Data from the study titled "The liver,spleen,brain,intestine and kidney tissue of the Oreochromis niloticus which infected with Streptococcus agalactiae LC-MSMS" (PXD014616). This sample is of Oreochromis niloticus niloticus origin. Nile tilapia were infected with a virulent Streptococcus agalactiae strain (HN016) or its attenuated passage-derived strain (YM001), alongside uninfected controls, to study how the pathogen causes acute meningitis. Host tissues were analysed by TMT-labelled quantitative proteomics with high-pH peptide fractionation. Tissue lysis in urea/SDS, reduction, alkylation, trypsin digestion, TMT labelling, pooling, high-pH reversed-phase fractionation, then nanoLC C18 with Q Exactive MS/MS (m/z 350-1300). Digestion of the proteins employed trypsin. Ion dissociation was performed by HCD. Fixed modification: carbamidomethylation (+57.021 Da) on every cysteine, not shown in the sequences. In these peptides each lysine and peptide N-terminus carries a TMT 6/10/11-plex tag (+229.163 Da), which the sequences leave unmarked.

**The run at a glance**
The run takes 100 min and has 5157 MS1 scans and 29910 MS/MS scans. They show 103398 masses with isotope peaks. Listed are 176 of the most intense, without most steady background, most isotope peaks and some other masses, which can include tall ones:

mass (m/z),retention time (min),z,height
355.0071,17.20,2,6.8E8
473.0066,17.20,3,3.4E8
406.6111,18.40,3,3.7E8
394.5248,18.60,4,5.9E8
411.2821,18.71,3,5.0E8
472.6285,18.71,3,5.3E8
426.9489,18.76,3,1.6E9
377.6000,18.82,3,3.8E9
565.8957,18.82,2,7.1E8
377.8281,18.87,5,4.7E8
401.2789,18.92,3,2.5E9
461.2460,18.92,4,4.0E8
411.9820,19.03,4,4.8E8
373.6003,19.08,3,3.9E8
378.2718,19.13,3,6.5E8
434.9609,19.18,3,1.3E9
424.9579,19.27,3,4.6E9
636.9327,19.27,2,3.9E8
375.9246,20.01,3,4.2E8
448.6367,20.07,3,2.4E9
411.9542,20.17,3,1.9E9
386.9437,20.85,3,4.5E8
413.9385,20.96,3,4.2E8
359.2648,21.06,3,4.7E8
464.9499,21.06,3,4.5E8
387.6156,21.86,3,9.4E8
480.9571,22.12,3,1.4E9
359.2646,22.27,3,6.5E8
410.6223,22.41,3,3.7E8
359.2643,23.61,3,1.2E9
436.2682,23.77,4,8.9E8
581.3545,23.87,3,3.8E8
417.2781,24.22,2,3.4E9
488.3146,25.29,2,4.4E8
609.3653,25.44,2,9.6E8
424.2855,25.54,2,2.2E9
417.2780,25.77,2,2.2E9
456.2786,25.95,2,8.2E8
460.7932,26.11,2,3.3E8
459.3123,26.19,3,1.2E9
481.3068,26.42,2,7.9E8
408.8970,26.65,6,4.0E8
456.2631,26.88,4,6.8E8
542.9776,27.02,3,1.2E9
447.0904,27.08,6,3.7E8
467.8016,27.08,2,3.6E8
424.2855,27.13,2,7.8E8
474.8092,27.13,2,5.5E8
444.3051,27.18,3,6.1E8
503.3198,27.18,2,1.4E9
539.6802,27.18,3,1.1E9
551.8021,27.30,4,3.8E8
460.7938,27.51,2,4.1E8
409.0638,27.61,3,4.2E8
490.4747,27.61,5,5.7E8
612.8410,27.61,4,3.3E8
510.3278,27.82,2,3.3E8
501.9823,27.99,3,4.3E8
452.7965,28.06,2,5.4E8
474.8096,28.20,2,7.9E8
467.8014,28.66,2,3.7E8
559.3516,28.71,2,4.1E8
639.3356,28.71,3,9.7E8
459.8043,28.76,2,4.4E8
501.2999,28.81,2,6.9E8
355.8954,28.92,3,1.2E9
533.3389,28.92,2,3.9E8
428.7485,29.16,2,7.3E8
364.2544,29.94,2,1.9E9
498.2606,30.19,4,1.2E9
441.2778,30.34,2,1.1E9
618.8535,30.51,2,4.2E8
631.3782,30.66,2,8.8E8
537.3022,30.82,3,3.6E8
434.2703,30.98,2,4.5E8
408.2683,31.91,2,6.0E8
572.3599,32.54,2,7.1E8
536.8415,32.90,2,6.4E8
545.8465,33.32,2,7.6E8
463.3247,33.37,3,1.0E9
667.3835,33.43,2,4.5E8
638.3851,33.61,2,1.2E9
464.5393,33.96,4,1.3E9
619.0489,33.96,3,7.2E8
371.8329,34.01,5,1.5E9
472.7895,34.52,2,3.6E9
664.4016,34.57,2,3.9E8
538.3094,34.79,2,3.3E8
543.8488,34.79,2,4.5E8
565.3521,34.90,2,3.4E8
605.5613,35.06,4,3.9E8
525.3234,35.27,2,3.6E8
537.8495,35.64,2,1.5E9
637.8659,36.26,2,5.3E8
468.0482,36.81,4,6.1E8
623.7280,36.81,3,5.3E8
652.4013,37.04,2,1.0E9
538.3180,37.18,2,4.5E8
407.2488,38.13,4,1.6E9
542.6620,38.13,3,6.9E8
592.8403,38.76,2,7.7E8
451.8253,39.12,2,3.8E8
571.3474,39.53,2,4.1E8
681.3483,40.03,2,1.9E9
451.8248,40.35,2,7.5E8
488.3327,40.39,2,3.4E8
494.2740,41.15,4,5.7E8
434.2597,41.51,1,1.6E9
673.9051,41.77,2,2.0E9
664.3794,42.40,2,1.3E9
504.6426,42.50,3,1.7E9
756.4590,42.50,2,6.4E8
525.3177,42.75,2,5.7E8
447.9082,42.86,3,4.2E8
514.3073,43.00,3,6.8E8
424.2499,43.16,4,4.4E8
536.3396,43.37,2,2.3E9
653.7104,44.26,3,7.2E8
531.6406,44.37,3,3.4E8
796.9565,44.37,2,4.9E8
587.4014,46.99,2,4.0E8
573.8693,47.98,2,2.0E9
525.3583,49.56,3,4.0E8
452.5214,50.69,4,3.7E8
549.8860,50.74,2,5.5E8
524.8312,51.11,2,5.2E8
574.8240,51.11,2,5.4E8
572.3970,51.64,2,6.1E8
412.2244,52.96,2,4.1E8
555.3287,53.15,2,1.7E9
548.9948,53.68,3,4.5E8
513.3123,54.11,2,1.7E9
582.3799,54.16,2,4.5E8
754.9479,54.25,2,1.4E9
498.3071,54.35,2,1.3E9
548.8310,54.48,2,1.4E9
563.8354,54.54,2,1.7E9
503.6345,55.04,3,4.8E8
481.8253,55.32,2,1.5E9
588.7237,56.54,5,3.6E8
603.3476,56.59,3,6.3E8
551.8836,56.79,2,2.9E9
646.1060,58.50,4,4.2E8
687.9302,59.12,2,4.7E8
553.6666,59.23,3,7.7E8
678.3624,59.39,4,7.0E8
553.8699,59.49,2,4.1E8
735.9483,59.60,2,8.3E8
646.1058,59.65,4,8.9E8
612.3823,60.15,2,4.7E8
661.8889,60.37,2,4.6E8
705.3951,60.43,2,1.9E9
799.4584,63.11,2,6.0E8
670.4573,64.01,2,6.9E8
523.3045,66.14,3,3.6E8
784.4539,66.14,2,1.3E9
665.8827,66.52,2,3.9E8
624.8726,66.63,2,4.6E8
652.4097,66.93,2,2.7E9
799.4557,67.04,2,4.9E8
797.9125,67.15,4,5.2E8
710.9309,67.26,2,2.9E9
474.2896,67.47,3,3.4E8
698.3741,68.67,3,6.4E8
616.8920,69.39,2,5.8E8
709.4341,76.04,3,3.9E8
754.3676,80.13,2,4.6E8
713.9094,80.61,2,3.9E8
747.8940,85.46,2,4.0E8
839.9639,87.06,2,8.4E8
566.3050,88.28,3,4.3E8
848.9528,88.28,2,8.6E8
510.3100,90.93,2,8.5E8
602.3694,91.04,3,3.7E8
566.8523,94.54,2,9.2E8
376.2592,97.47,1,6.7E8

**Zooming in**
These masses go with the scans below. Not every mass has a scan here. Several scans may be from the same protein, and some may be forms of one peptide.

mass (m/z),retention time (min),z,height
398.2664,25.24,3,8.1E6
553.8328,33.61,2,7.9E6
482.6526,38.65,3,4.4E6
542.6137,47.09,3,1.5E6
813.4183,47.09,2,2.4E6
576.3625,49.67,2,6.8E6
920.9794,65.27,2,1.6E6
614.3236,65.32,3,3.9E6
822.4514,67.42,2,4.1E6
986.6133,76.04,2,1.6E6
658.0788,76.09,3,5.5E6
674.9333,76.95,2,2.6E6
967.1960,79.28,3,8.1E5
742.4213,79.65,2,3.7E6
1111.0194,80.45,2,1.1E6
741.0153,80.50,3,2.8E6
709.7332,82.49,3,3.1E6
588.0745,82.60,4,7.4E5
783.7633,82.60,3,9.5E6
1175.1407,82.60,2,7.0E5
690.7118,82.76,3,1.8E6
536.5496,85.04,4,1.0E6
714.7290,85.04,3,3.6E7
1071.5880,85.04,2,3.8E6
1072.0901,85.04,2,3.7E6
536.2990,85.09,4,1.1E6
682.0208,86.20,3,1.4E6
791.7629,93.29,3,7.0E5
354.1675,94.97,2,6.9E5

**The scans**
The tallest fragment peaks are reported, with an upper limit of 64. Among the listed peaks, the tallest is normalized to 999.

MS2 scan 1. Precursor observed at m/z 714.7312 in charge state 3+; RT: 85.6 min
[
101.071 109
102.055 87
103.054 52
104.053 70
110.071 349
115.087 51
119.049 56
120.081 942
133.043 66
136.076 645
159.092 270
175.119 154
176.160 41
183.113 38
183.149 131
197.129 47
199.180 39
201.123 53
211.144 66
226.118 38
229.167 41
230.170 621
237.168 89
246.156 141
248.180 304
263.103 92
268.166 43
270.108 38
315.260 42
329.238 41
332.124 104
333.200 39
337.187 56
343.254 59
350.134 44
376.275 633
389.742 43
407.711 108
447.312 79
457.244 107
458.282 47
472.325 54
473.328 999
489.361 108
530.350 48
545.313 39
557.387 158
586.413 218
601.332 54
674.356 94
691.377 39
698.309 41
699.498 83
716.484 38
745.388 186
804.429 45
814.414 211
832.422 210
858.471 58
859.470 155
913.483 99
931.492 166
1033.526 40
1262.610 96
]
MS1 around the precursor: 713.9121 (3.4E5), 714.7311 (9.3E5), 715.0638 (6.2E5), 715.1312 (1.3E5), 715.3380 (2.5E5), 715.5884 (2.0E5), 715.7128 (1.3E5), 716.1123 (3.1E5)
Marked peaks:
376.275,y1
473.328,y2
237.168,y2++
586.413,y3
699.498,y4
458.282,b2
545.313,b3
674.356,b4
745.388,b5
832.422,b6
931.492,b7
814.414,b6-H2O
913.483,b7-H2O
1262.610,b10-H2O
804.429,a6
183.113,internal IS-H2O
183.149,internal LP-CO
201.123,internal IS
211.144,internal LP
263.103,internal FD
332.124,internal FDS-H2O
350.134,internal FDS
102.055,immonium E
120.081,immonium F
136.076,immonium Y
230.170,cleaved tag
Proposed peptide: DISEASVFDSYILPK (98%)
Source protein: 40S ribosomal protein S26 (RPS26, I3KSA7)

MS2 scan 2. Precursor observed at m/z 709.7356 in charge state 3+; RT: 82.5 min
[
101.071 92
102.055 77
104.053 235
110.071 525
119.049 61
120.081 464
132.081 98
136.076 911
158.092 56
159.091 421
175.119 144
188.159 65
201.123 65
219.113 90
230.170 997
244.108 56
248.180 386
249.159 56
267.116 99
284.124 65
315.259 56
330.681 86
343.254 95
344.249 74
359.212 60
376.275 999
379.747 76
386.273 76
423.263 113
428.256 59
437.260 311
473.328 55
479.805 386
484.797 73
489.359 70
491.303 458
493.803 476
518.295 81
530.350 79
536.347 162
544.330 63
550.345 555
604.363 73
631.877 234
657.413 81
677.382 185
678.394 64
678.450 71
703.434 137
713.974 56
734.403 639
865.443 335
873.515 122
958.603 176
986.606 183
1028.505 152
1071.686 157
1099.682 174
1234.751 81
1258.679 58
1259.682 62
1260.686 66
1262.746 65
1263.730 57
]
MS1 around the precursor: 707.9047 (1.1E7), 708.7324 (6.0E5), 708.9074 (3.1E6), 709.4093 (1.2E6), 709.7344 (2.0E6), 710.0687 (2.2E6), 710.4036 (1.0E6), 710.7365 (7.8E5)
Marked peaks:
376.275,y1
491.303,y2
677.382,y3
734.403,y4
865.443,y5
1028.505,y6
386.273,b1
873.515,b6
437.260,b6++
986.606,b7
493.803,b7++
1099.682,b8
550.345,b8++
1262.746,b9
631.877,b9++
330.681,y3-NH3++
428.256,b6-H2O++
484.797,b7-H2O++
958.603,a7
1071.686,a8
1234.751,a9
201.123,internal SL
244.108,internal GW
104.053,immonium M
120.081,immonium F
136.076,immonium Y
159.091,immonium W
230.170,cleaved tag
Proposed peptide: RPFGVSLLYMGWDK (99%)
Source protein: Proteasome subunit alpha type (PSMA4, I3JEI4)

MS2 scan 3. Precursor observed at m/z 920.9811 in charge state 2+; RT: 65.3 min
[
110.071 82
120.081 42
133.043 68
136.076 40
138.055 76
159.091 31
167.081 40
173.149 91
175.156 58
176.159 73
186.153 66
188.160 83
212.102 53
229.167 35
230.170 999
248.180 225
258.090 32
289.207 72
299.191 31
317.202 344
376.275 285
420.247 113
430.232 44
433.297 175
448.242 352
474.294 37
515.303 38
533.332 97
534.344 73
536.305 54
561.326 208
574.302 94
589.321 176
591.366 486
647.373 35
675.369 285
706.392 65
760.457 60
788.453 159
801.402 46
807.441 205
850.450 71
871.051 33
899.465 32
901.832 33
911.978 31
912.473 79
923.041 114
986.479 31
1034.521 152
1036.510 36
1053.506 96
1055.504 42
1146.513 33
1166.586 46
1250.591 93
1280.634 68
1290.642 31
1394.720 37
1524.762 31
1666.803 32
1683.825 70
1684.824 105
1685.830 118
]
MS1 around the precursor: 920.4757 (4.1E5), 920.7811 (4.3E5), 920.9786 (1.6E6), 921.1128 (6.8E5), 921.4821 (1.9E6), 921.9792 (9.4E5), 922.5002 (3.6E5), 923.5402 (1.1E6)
Marked peaks:
376.275,y1
433.297,y2
534.344,y3
591.366,y4
706.392,y5
807.441,y6
1053.506,y8
1166.586,y9
1280.634,y10
1524.762,y12
317.202,b1
448.242,b2
561.326,b3
675.369,b4
788.453,b5
1034.521,b7
1250.591,b9
430.232,b2-H2O
289.207,a1
420.247,a2
533.332,a3
647.373,a4
760.457,a5
911.978,precursor-H2O++
912.473,precursor-NH3++
230.170,cleaved tag
Proposed peptide: SMINLMDTDGTGK (99%)
Source protein: Calpain-1 catalytic subunit (CAPN1, I3K5P4)

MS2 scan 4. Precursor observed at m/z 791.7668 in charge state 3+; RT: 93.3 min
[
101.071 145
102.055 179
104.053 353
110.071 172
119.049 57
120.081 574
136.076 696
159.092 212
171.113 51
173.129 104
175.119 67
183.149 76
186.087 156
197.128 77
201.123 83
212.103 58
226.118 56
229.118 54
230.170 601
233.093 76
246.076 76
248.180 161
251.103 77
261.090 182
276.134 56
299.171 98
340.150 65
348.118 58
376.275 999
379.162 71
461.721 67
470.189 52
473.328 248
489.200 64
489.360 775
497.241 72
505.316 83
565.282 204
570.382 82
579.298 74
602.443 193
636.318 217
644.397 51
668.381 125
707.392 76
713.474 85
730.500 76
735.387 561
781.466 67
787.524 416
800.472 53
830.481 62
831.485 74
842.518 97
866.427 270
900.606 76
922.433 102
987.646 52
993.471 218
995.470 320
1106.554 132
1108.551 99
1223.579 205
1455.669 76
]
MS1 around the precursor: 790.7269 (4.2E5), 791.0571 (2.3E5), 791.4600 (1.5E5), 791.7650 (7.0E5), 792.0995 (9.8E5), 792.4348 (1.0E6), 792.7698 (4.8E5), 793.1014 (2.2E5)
Marked peaks:
376.275,y1
489.360,y2
602.443,y3
730.500,y4
787.524,y5
900.606,y6
987.646,y7
565.282,b3
636.318,b4
735.387,b5
866.427,b6
995.470,b7
1108.551,b8
1223.579,b9
713.474,y4-NH3
1455.669,b11-H2O
707.392,a5
171.113,internal AV
173.129,internal SI-CO
186.087,internal GQ
201.123,internal SI
229.118,internal LD
233.093,internal ME-CO
251.103,internal YS
261.090,internal ME
299.171,internal IGQ
489.200,internal MELD
101.071,immonium Q
102.055,immonium E
104.053,immonium M
136.076,immonium Y
230.170,cleaved tag
Proposed peptide: YGDAVMELDYSIGQILK (99%)
Source protein: N-acetylgalactosamine-6-sulfatase (GALNS, A0A669E870)

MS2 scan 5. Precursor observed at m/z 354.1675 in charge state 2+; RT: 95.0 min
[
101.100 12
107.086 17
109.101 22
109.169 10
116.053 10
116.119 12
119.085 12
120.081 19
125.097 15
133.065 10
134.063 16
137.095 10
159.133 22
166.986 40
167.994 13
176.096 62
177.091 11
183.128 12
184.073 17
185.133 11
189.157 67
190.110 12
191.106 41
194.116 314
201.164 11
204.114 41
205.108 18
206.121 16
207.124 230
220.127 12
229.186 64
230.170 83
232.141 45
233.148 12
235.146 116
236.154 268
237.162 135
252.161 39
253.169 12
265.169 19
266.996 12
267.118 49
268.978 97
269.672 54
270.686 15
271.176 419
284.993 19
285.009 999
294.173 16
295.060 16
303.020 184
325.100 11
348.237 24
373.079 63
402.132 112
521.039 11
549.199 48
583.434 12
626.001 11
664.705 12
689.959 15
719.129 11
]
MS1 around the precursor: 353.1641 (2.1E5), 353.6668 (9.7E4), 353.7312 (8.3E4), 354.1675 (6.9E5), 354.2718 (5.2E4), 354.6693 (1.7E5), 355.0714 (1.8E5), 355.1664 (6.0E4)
Marked peaks: -
Proposed peptide: unassigned

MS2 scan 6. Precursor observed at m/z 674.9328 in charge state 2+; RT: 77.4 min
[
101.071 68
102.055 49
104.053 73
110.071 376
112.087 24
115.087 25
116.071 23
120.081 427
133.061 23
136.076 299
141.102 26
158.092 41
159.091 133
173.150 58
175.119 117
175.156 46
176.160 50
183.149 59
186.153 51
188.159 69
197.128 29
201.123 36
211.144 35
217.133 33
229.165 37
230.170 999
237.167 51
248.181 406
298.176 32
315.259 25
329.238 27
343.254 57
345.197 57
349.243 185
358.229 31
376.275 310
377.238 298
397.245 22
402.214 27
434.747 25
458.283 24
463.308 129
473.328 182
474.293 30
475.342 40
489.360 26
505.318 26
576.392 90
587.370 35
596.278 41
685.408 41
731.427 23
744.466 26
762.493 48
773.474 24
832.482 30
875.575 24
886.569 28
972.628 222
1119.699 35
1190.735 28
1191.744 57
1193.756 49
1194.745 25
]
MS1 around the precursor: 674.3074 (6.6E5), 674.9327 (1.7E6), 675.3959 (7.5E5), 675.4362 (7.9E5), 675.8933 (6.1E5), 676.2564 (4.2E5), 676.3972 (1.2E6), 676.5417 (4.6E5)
Marked peaks:
376.275,y1
463.308,y2
576.392,y3
762.493,y5
875.575,y6
972.628,y7
377.238,b1
474.293,b2
587.370,b3
773.474,b5
349.243,a1
298.176,internal PLS
397.245,internal PLSV
120.081,immonium F
230.170,cleaved tag
Proposed peptide: FPLSVLSK (98%)
Source protein: N-acetylgalactosamine-6-sulfatase (GALNS, A0A669E870)

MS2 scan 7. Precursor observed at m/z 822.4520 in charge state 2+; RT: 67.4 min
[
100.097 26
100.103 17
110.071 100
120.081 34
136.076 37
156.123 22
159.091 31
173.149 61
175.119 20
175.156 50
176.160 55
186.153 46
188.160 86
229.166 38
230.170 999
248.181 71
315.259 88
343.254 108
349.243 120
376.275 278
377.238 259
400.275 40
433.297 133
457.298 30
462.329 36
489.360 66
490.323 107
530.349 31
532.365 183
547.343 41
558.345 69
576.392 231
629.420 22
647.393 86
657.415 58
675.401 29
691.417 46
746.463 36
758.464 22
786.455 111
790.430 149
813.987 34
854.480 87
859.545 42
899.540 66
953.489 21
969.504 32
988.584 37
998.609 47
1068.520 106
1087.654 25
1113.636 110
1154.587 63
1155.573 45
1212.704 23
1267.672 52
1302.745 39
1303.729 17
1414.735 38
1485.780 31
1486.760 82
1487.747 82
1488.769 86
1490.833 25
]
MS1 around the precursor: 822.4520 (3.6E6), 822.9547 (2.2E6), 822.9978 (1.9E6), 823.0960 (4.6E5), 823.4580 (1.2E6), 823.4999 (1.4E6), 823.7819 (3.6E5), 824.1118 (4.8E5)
Marked peaks:
376.275,y1
489.360,y2
576.392,y3
691.417,y4
854.480,y5
969.504,y6
1154.587,y8
1267.672,y9
377.238,b1
490.323,b2
547.343,b3
675.401,b4
790.430,b5
953.489,b6
1068.520,b7
349.243,a1
462.329,a2
120.081,immonium F
136.076,immonium Y
230.170,cleaved tag
Proposed peptide: FLGQDYDSLK (99%)
Source protein: Calpain-1 catalytic subunit (CAPN1, I3K5P4)
Probably co-isolated: LGGTVELVDVGK, charge 2, m/z 823.00; its peaks: b2 400.275, y2 433.297, b3 457.298, y3 532.365, b4 558.345, y4 647.393, b5 657.415, y5 746.463, b6 786.455, y6 859.545, b7 899.540, y7 988.584, b8 998.609, y8 1087.654, b9 1113.636, b10 1212.704, y11 1302.745

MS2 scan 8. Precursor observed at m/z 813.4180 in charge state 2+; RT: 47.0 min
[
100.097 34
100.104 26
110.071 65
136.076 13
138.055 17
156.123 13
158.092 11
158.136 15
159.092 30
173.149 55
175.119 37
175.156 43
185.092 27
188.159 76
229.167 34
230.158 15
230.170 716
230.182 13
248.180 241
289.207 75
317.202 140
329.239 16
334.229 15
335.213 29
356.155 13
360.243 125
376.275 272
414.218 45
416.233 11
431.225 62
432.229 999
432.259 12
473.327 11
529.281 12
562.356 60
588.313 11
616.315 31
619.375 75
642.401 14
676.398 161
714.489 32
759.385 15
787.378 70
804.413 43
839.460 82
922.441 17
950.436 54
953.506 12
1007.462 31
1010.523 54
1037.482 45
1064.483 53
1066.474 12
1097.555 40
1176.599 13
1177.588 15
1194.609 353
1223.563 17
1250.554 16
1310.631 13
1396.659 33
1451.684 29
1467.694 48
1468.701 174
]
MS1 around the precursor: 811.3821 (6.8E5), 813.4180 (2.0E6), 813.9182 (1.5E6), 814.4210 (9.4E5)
Marked peaks:
376.275,y1
562.356,y2
619.375,y3
676.398,y4
839.460,y5
953.506,y6
1010.523,y7
1097.555,y8
1194.609,y9
317.202,b1
432.229,b2
529.281,b3
616.315,b4
787.378,b6
950.436,b7
1007.462,b8
1064.483,b9
1250.554,b10
1176.599,y9-H2O
1177.588,y9-NH3
414.218,b2-H2O
289.207,a1
759.385,a6
922.441,a7
804.413,precursor-H2O++
185.092,internal PS
356.155,internal PSGN
136.076,immonium Y
159.092,immonium W
230.170,cleaved tag
Proposed peptide: SDPSGNYGGWK (99%)
Source protein: Proteasome subunit alpha type (PSMA4, I3JEI4)

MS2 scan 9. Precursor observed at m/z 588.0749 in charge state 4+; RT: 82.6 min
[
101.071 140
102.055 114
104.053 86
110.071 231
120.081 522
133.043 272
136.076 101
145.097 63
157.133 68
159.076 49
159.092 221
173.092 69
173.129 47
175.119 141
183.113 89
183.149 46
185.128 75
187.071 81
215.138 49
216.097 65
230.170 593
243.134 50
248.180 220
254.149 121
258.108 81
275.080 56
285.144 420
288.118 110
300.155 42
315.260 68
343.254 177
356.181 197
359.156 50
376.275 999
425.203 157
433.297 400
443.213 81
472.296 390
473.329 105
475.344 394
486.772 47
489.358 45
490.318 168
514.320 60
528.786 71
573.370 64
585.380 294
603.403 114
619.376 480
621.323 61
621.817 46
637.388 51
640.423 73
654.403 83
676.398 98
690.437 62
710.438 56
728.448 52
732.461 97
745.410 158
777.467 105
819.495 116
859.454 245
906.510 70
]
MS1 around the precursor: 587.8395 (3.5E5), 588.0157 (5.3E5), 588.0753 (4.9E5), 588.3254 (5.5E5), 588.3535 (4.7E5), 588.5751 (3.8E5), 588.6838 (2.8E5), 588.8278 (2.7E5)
Marked peaks:
376.275,y1
475.344,y2
603.403,y3
690.437,y4
777.467,y5
906.510,y6
343.254,b1
472.296,b2
585.380,b3
745.410,b4
859.454,b5
315.260,a1
258.108,internal ADA
288.118,internal TAD
300.155,internal DAL
359.156,internal TADA
101.071,immonium Q
102.055,immonium E
133.043,immonium C(cam)
230.170,cleaved tag
Proposed peptide: LEICNLTADALESSQVK (99%)
Source protein: Calpain-1 catalytic subunit (CAPN1, I3K5P4)

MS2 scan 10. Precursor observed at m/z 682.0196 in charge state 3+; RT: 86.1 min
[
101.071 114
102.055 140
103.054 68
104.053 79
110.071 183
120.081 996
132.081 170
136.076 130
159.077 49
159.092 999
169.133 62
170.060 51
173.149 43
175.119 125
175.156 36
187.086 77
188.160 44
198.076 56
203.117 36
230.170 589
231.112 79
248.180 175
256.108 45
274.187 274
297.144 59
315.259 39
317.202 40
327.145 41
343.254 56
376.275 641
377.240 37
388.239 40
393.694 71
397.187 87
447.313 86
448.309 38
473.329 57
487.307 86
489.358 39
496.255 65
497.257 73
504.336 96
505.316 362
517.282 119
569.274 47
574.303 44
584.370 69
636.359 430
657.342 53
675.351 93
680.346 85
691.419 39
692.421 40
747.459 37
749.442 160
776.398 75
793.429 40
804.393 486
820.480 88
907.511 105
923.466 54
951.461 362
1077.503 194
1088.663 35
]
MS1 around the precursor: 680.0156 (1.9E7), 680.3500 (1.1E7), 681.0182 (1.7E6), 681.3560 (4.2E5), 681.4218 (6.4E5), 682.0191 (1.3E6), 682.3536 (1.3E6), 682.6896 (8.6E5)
Marked peaks:
376.275,y1
505.316,y2
636.359,y3
749.442,y4
820.480,y5
907.511,y6
317.202,b1
388.239,b2
517.282,b3
574.303,b4
675.351,b5
804.393,b6
951.461,b7
487.307,y2-H2O
657.342,b5-H2O
776.398,a6
923.466,a7
159.077,internal GT
102.055,immonium E
104.053,immonium M
120.081,immonium F
159.092,immonium W
230.170,cleaved tag
Proposed peptide: SAEGTEFWSALMEK (99%)
Source protein: Calpain-1 catalytic subunit (CAPN1, I3K5P4)

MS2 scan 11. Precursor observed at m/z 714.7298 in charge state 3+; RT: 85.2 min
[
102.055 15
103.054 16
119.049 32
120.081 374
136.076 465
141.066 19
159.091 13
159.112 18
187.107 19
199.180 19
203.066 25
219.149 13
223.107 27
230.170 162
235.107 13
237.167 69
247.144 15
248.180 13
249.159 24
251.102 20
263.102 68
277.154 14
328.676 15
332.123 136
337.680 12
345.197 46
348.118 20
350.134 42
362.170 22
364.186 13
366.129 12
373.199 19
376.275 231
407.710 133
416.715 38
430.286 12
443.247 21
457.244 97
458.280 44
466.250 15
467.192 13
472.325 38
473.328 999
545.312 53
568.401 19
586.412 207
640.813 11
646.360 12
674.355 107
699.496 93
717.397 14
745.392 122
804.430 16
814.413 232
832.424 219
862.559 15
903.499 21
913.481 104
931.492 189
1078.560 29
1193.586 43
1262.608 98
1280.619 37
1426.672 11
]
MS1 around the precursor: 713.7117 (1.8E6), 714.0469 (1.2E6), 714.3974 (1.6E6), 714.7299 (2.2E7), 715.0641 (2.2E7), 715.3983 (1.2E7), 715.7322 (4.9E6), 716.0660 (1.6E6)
Same precursor as scan 1 and at about the same time. The peaks in common include scan 1's b5, b6, b7, y1, y2, y2++, y3 and y4.
Marked peaks:
376.275,y1
473.328,y2
237.167,y2++
586.412,y3
699.496,y4
862.559,y5
345.197,b1
458.280,b2
545.312,b3
674.355,b4
745.392,b5
832.424,b6
931.492,b7
1078.560,b8
1193.586,b9
1280.619,b10
568.401,y3-H2O
814.413,b6-H2O
913.481,b7-H2O
1262.608,b10-H2O
430.286,a2
646.360,a4
717.397,a5
804.430,a6
903.499,a7
159.112,internal SV-CO
187.107,internal SV
203.066,internal DS
219.149,internal VF-CO
223.107,internal SY-CO
235.107,internal FD-CO
247.144,internal VF
249.159,internal YI-CO
251.102,internal SY
263.102,internal FD
277.154,internal YI
332.123,internal FDS-H2O
348.118,internal DSY-H2O
350.134,internal FDS
362.170,internal VFD
364.186,internal SYI
366.129,internal DSY
102.055,immonium E
120.081,immonium F
136.076,immonium Y
230.170,cleaved tag
Proposed peptide: DISEASVFDSYILPK (99%)
Source protein: 40S ribosomal protein S26 (RPS26, I3KSA7)

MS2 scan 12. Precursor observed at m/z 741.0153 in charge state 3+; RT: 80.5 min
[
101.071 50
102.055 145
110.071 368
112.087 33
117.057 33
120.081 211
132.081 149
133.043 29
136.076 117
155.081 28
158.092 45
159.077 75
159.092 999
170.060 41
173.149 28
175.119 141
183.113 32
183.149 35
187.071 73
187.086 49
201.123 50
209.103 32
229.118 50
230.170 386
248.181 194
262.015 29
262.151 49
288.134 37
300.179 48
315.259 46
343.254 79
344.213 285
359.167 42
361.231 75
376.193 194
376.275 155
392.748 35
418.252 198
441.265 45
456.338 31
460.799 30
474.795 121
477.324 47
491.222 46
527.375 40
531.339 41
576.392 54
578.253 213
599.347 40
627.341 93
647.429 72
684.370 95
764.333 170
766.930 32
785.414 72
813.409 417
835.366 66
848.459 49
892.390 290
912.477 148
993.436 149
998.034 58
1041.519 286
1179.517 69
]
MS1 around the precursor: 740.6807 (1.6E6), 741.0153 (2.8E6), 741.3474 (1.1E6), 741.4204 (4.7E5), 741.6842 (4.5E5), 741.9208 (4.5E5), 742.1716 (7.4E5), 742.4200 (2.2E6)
Marked peaks:
175.119,y1
262.151,y2
376.193,y3
491.222,y4
578.253,y5
764.333,y6
835.366,y7
892.390,y8
993.436,y9
1179.517,y10
344.213,b1
441.265,b2
627.341,b3
684.370,b4
813.409,b5
912.477,b6
1041.519,b7
158.092,y1-NH3
359.167,y3-NH3
599.347,a3
785.414,a5
159.077,internal TG
187.071,internal GE
201.123,internal EV-CO
229.118,internal EV
288.134,internal WT
102.055,immonium E
112.087,immonium R-NH3
159.092,immonium W
230.170,cleaved tag
Proposed peptide: NPWGEVEWTGAWSDNSR at M+1 (99%)
Source protein: Calpain-1 catalytic subunit (CAPN1, I3K5P4)

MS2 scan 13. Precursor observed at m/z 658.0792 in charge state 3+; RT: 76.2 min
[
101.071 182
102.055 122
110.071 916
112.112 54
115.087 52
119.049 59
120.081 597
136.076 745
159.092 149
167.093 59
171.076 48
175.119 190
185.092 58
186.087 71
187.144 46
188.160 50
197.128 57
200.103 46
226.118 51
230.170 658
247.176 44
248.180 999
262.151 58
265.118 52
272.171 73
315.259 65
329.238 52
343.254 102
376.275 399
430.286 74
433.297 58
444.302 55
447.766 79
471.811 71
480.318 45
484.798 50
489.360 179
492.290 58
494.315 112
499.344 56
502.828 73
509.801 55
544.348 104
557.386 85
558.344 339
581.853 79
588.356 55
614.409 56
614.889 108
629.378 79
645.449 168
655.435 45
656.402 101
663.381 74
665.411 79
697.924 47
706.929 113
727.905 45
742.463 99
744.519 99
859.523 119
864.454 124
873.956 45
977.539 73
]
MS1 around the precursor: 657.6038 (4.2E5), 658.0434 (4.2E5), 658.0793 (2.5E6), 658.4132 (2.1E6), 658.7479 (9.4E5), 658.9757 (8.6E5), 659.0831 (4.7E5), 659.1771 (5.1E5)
Marked peaks:
376.275,y1
489.360,y2
645.449,y4
744.519,y5
343.254,b1
444.302,b2
557.386,b3
614.409,b4
742.463,b5
315.259,a1
101.071,immonium Q
230.170,cleaved tag
Proposed peptide: LTIGQSTAQVVGVLK (90%)
Source protein: F-actin-capping protein subunit alpha (capza1b, I3K3F4)

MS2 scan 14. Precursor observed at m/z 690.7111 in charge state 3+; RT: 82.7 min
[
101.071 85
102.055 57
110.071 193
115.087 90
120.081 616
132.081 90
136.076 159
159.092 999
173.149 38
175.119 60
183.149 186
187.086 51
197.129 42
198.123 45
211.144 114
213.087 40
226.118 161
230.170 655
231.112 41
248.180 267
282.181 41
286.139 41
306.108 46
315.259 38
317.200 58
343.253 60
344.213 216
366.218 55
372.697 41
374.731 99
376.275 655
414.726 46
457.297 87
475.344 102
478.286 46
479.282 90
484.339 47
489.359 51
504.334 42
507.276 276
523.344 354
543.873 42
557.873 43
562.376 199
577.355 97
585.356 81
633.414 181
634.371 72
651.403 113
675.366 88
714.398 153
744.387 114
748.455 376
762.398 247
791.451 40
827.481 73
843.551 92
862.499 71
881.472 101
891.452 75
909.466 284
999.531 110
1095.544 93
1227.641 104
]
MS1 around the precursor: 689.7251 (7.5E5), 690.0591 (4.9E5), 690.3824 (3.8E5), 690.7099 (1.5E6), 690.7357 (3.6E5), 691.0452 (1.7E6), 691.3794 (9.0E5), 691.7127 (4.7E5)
Marked peaks:
376.275,y1
523.344,y2
651.403,y3
748.455,y4
374.731,y4++
862.499,y5
344.213,b1
507.276,b2
675.366,b4
762.398,b5
909.466,b6
1095.544,b7
634.371,y3-NH3
366.218,y4-NH3++
744.387,b5-H2O
891.452,b6-H2O
479.282,a2
881.472,a6
198.123,internal PQ-CO
226.118,internal PQ
101.071,immonium Q
120.081,immonium F
136.076,immonium Y
159.092,immonium W
230.170,cleaved tag
Proposed peptide: NYPASFWLNPQFK (99%)
Source protein: Calpain-1 catalytic subunit (CAPN1, I3K5P4)

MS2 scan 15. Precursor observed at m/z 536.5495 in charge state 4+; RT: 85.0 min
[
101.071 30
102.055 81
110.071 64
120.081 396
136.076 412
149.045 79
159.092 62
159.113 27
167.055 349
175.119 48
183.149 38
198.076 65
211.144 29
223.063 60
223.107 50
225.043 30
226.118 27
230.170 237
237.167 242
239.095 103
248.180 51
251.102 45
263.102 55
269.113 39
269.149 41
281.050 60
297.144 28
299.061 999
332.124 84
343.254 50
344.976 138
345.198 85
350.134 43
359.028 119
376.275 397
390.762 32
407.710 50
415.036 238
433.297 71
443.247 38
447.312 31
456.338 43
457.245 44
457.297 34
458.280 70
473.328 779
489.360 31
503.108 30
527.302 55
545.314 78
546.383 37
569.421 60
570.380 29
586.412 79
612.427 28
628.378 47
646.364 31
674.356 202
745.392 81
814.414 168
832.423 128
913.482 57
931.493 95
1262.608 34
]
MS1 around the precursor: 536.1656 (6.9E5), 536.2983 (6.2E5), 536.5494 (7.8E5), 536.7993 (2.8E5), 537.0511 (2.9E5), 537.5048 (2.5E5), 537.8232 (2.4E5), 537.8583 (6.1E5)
Marked peaks:
376.275,y1
473.328,y2
237.167,y2++
586.412,y3
345.198,b1
458.280,b2
545.314,b3
674.356,b4
745.392,b5
832.423,b6
931.493,b7
527.302,b3-H2O
814.414,b6-H2O
913.482,b7-H2O
1262.608,b10-H2O
646.364,a4
183.149,internal LP-CO
211.144,internal LP
223.107,internal SY-CO
251.102,internal SY
263.102,internal FD
332.124,internal FDS-H2O
350.134,internal FDS
102.055,immonium E
120.081,immonium F
136.076,immonium Y
230.170,cleaved tag
Proposed peptide: DISEASVFDSYILPK at M+1 (99%)
Source protein: 40S ribosomal protein S26 (RPS26, I3KSA7)

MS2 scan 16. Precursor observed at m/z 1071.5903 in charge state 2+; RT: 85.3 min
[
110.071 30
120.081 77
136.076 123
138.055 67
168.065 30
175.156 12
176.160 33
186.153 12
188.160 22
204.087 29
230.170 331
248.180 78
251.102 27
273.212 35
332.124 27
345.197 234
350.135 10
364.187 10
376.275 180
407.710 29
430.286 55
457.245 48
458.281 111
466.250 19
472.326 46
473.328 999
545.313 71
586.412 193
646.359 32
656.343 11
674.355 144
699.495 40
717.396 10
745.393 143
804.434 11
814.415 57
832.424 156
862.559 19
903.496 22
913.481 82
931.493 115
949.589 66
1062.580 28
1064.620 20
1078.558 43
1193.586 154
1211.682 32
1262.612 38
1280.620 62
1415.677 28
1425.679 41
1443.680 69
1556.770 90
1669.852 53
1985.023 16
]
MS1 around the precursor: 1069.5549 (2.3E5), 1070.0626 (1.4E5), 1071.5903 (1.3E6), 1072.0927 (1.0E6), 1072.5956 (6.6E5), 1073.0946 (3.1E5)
Same neutral mass as scan 11, at another charge and at about the same time. The peaks in common include that scan's b8, b9, b10, y1, y2, y3, y4 and y5.
Marked peaks:
376.275,y1
473.328,y2
586.412,y3
699.495,y4
862.559,y5
949.589,y6
1064.620,y7
1211.682,y8
345.197,b1
458.281,b2
545.313,b3
674.355,b4
745.393,b5
832.424,b6
931.493,b7
1078.558,b8
1193.586,b9
1280.620,b10
1443.680,b11
1556.770,b12
1669.852,b13
656.343,b4-H2O
814.415,b6-H2O
913.481,b7-H2O
1262.612,b10-H2O
1425.679,b11-H2O
430.286,a2
646.359,a4
717.396,a5
804.434,a6
903.496,a7
1062.580,precursor-H2O++
251.102,internal SY
332.124,internal FDS-H2O
350.135,internal FDS
364.187,internal SYI
120.081,immonium F
136.076,immonium Y
230.170,cleaved tag
Proposed peptide: DISEASVFDSYILPK (99%)
Source protein: 40S ribosomal protein S26 (RPS26, I3KSA7)

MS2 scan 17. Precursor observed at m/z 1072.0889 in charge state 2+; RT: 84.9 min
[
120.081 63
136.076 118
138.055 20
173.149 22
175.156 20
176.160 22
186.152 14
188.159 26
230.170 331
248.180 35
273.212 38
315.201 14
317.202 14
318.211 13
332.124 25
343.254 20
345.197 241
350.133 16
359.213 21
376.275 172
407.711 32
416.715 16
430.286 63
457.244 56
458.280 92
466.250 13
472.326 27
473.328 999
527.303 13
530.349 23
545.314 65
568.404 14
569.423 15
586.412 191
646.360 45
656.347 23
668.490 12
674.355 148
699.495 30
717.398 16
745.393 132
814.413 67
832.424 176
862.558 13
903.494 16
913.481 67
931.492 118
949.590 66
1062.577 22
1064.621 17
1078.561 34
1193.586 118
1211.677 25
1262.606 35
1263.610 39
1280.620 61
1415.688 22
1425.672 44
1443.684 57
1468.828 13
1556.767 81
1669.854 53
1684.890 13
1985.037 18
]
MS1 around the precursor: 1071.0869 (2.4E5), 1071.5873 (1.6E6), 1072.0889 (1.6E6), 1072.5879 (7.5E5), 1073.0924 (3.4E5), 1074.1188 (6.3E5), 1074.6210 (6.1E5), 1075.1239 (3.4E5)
Marked peaks:
376.275,y1
473.328,y2
586.412,y3
699.495,y4
862.558,y5
949.590,y6
1064.621,y7
1211.677,y8
1468.828,y11
1684.890,y13
345.197,b1
458.280,b2
545.314,b3
674.355,b4
745.393,b5
832.424,b6
931.492,b7
1078.561,b8
1193.586,b9
1280.620,b10
1443.684,b11
1556.767,b12
1669.854,b13
568.404,y3-H2O
527.303,b3-H2O
656.347,b4-H2O
814.413,b6-H2O
913.481,b7-H2O
1262.606,b10-H2O
1425.672,b11-H2O
317.202,a1
430.286,a2
646.360,a4
717.398,a5
903.494,a7
1415.688,a11
1062.577,precursor-H2O++
332.124,internal FDS-H2O
350.133,internal FDS
120.081,immonium F
136.076,immonium Y
230.170,cleaved tag
1263.610,b10-H2O isotope
Proposed peptide: DISEASVFDSYILPK at M+1 (99%)
Source protein: 40S ribosomal protein S26 (RPS26, I3KSA7)

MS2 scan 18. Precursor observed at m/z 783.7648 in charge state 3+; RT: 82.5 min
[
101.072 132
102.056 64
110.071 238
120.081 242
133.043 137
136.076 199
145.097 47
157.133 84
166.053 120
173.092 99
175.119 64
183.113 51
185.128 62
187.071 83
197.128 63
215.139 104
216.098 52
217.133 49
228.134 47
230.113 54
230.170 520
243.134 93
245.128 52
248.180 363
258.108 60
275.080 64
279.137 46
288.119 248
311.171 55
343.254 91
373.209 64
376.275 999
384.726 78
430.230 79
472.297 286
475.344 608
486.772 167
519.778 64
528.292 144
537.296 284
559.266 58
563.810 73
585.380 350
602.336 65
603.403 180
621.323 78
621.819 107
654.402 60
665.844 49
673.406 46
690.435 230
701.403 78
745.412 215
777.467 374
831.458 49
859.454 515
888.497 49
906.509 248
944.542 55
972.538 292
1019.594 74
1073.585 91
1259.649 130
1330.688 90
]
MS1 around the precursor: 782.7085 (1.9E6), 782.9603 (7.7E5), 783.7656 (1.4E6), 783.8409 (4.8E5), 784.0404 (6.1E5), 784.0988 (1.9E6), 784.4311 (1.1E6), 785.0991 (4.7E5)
Same neutral mass as scan 9, in a different charge state and at about the same time. Recurring here: that scan's b4, b5, y1, y2, y3, y4, y5 and y6.
Marked peaks:
376.275,y1
475.344,y2
603.403,y3
690.435,y4
777.467,y5
906.509,y6
1019.594,y7
343.254,b1
472.297,b2
585.380,b3
745.412,b4
859.454,b5
972.538,b6
1073.585,b7
1259.649,b9
1330.688,b10
673.406,y4-NH3
888.497,y6-H2O
831.458,a5
944.542,a6
145.097,internal TA-CO
157.133,internal AL-CO
173.092,internal TA
185.128,internal AL
187.071,internal AD
197.128,internal LT-H2O
215.139,internal LT
216.098,internal SQ
228.134,internal NL
243.134,internal EI
258.108,internal ADA
275.080,internal CN
288.119,internal TAD
101.072,immonium Q
102.056,immonium E
133.043,immonium C(cam)
230.170,cleaved tag
Proposed peptide: LEICNLTADALESSQVK (99%)
Source protein: Calpain-1 catalytic subunit (CAPN1, I3K5P4)

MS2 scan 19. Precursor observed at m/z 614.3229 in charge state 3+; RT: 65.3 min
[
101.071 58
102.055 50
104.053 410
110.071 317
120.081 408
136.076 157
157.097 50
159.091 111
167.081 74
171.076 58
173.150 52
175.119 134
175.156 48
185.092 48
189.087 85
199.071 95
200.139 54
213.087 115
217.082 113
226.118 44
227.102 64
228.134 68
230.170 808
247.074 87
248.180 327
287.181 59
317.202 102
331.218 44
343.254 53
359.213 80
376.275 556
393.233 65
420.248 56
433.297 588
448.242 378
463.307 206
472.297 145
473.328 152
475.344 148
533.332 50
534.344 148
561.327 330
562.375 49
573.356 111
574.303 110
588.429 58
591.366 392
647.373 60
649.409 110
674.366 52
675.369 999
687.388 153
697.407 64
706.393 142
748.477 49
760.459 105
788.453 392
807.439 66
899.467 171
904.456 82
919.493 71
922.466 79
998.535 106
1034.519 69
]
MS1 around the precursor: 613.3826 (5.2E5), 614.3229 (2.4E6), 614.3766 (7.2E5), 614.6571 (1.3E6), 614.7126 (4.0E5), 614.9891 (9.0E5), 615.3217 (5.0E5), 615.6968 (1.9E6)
Same neutral mass as scan 3, at another charge and at about the same time. The peaks in common include scan 3's b5, b7, y1, y2, y3, y4, y5 and y6.
Marked peaks:
376.275,y1
433.297,y2
534.344,y3
591.366,y4
706.393,y5
807.439,y6
922.466,y7
317.202,b1
448.242,b2
561.327,b3
675.369,b4
788.453,b5
919.493,b6
1034.519,b7
573.356,y4-H2O
287.181,y4-H2O++
904.456,y7-H2O
420.248,a2
533.332,a3
647.373,a4
760.459,a5
189.087,internal DT-CO
199.071,internal DT-H2O
200.139,internal IN-CO
217.082,internal DT
228.134,internal IN
247.074,internal MD
104.053,immonium M
230.170,cleaved tag
Proposed peptide: SMINLMDTDGTGK (99%)
Source protein: Calpain-1 catalytic subunit (CAPN1, I3K5P4)

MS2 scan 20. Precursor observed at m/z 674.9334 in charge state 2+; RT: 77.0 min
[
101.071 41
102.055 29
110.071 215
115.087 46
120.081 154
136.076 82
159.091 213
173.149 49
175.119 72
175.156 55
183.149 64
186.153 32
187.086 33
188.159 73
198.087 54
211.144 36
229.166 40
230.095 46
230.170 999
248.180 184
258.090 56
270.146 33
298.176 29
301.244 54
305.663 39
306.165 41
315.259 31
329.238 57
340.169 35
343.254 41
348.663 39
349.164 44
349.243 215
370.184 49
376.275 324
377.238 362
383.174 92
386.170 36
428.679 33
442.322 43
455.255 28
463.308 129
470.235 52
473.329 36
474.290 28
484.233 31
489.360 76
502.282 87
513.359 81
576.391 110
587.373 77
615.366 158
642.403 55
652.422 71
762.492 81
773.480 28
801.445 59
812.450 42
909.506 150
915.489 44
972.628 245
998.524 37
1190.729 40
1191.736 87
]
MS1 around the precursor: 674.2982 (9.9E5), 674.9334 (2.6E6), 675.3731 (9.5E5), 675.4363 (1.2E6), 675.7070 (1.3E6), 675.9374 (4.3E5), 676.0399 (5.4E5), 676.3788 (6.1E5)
The same precursor as scan 6 and at about the same time. Shared peaks include that scan's b2, b3, b5, y1, y2, y3, y5 and y7.
Marked peaks:
376.275,y1
463.308,y2
576.391,y3
762.492,y5
972.628,y7
377.238,b1
474.290,b2
587.373,b3
773.480,b5
349.243,a1
298.176,internal PLS
120.081,immonium F
230.170,cleaved tag
Proposed peptide: FPLSVLSK (99%)
Source protein: N-acetylgalactosamine-6-sulfatase (GALNS, A0A669E870)

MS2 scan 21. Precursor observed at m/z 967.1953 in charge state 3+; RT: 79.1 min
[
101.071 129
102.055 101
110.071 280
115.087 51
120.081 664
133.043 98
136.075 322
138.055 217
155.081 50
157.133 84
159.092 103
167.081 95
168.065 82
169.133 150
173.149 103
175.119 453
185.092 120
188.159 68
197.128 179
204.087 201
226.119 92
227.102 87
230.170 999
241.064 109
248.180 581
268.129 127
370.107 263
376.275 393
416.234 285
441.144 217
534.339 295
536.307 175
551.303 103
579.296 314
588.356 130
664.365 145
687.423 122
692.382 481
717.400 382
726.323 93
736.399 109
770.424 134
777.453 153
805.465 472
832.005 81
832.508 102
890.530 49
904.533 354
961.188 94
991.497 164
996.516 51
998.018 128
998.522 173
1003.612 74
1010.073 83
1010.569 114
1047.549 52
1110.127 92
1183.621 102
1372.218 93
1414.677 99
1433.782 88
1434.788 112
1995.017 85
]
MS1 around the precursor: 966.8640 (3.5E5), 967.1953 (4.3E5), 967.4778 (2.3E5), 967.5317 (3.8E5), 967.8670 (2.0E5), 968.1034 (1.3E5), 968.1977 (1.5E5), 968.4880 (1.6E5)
Marked peaks:
175.119,y1
534.339,y4
736.399,y6
1433.782,y10
717.400,y10++
998.018,y15++
1047.549,y16++
416.234,b2
579.296,b3
692.382,b4
805.465,b5
904.533,b6
551.303,a3
961.188,precursor-NH3+++
102.055,immonium E
120.081,immonium F
136.075,immonium Y
230.170,cleaved tag
998.522,y15++ isotope
1434.788,y10 isotope
Proposed peptide: GEYIIVPSTFEPNKESDFVLR at M+1 (90%)
Source protein: Calpain-1 catalytic subunit (CAPN1, I3K5P4)

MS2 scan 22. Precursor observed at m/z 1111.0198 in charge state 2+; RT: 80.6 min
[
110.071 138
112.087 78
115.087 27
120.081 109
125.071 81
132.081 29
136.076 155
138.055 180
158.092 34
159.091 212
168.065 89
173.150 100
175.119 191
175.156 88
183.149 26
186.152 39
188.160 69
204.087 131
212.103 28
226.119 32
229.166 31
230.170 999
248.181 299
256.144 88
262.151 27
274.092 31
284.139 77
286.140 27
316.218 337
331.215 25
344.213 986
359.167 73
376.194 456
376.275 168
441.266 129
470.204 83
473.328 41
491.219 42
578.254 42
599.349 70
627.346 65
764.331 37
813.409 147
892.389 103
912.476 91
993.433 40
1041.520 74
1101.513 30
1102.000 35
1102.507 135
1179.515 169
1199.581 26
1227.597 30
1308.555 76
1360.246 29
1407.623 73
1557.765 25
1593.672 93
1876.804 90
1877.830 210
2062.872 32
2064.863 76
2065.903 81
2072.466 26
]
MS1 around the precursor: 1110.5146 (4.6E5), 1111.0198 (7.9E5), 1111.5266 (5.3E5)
Marked peaks:
175.119,y1
262.151,y2
376.194,y3
491.219,y4
578.254,y5
764.331,y6
892.389,y8
993.433,y9
1179.515,y10
1308.555,y11
1407.623,y12
344.213,b1
441.266,b2
627.346,b3
813.409,b5
912.476,b6
1041.520,b7
1227.597,b8
158.092,y1-NH3
359.167,y3-NH3
316.218,a1
599.349,a3
1101.513,precursor-H2O++
1102.000,precursor-NH3++
256.144,internal PW-CO
284.139,internal PW
286.140,internal GEV
470.204,internal PWGE
112.087,immonium R-NH3
159.091,immonium W
230.170,cleaved tag
1102.507,precursor-NH3++ isotope
Proposed peptide: NPWGEVEWTGAWSDNSR at M+1 (99%)
Source protein: Calpain-1 catalytic subunit (CAPN1, I3K5P4)

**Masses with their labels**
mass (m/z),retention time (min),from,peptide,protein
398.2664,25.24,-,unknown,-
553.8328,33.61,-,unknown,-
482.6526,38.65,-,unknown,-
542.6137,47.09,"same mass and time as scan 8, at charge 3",SDPSGNYGGWK,PSMA4
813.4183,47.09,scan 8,SDPSGNYGGWK,PSMA4
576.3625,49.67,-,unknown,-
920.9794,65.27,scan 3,SMINLMDTDGTGK,CAPN1
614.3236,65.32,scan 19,SMINLMDTDGTGK,CAPN1
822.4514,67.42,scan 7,FLGQDYDSLK,CAPN1
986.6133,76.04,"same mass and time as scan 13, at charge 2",LTIGQSTAQVVGVLK,capza1b
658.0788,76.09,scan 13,LTIGQSTAQVVGVLK,capza1b
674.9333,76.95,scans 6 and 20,FPLSVLSK,GALNS
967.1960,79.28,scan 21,GEYIIVPSTFEPNKESDFVLR at M+1,CAPN1
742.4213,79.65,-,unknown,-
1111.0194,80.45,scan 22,NPWGEVEWTGAWSDNSR at M+1,CAPN1
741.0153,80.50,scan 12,NPWGEVEWTGAWSDNSR at M+1,CAPN1
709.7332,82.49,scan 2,RPFGVSLLYMGWDK,PSMA4
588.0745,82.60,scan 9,LEICNLTADALESSQVK,CAPN1
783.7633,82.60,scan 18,LEICNLTADALESSQVK,CAPN1
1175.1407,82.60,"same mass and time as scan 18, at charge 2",LEICNLTADALESSQVK,CAPN1
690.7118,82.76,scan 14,NYPASFWLNPQFK,CAPN1
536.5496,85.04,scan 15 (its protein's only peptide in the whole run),DISEASVFDSYILPK at M+1,RPS26 (rests on one peptide)
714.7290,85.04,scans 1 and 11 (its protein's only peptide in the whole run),DISEASVFDSYILPK,RPS26 (rests on one peptide)
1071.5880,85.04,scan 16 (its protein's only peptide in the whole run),DISEASVFDSYILPK,RPS26 (rests on one peptide)
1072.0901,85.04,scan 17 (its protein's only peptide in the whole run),DISEASVFDSYILPK at M+1,RPS26 (rests on one peptide)
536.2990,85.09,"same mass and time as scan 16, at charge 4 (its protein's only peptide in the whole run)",DISEASVFDSYILPK,RPS26 (rests on one peptide)
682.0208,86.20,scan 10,SAEGTEFWSALMEK,CAPN1
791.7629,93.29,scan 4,YGDAVMELDYSIGQILK,GALNS
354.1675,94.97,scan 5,unknown,-

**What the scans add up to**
- Scans 2 and 8: 2 peptides of Proteasome subunit alpha type (PSMA4, I3JEI4). These scans cover residues 128-141 and 150-160 of its 248 residues.
- Scans 3, 7, 9, 10, 12, 14, 18, 19, 21 and 22: 7 peptides of Calpain-1 catalytic subunit (CAPN1, I3K5P4). These scans cover residues 34-43, 177-190, 293-309, 345-361, 383-395, 484-504 and 596-608 of its 711 residues.
- Scans 4, 6 and 20: 2 peptides of N-acetylgalactosamine-6-sulfatase (GALNS, A0A669E870). These scans cover residues 255-271 and 455-462 of its 525 residues.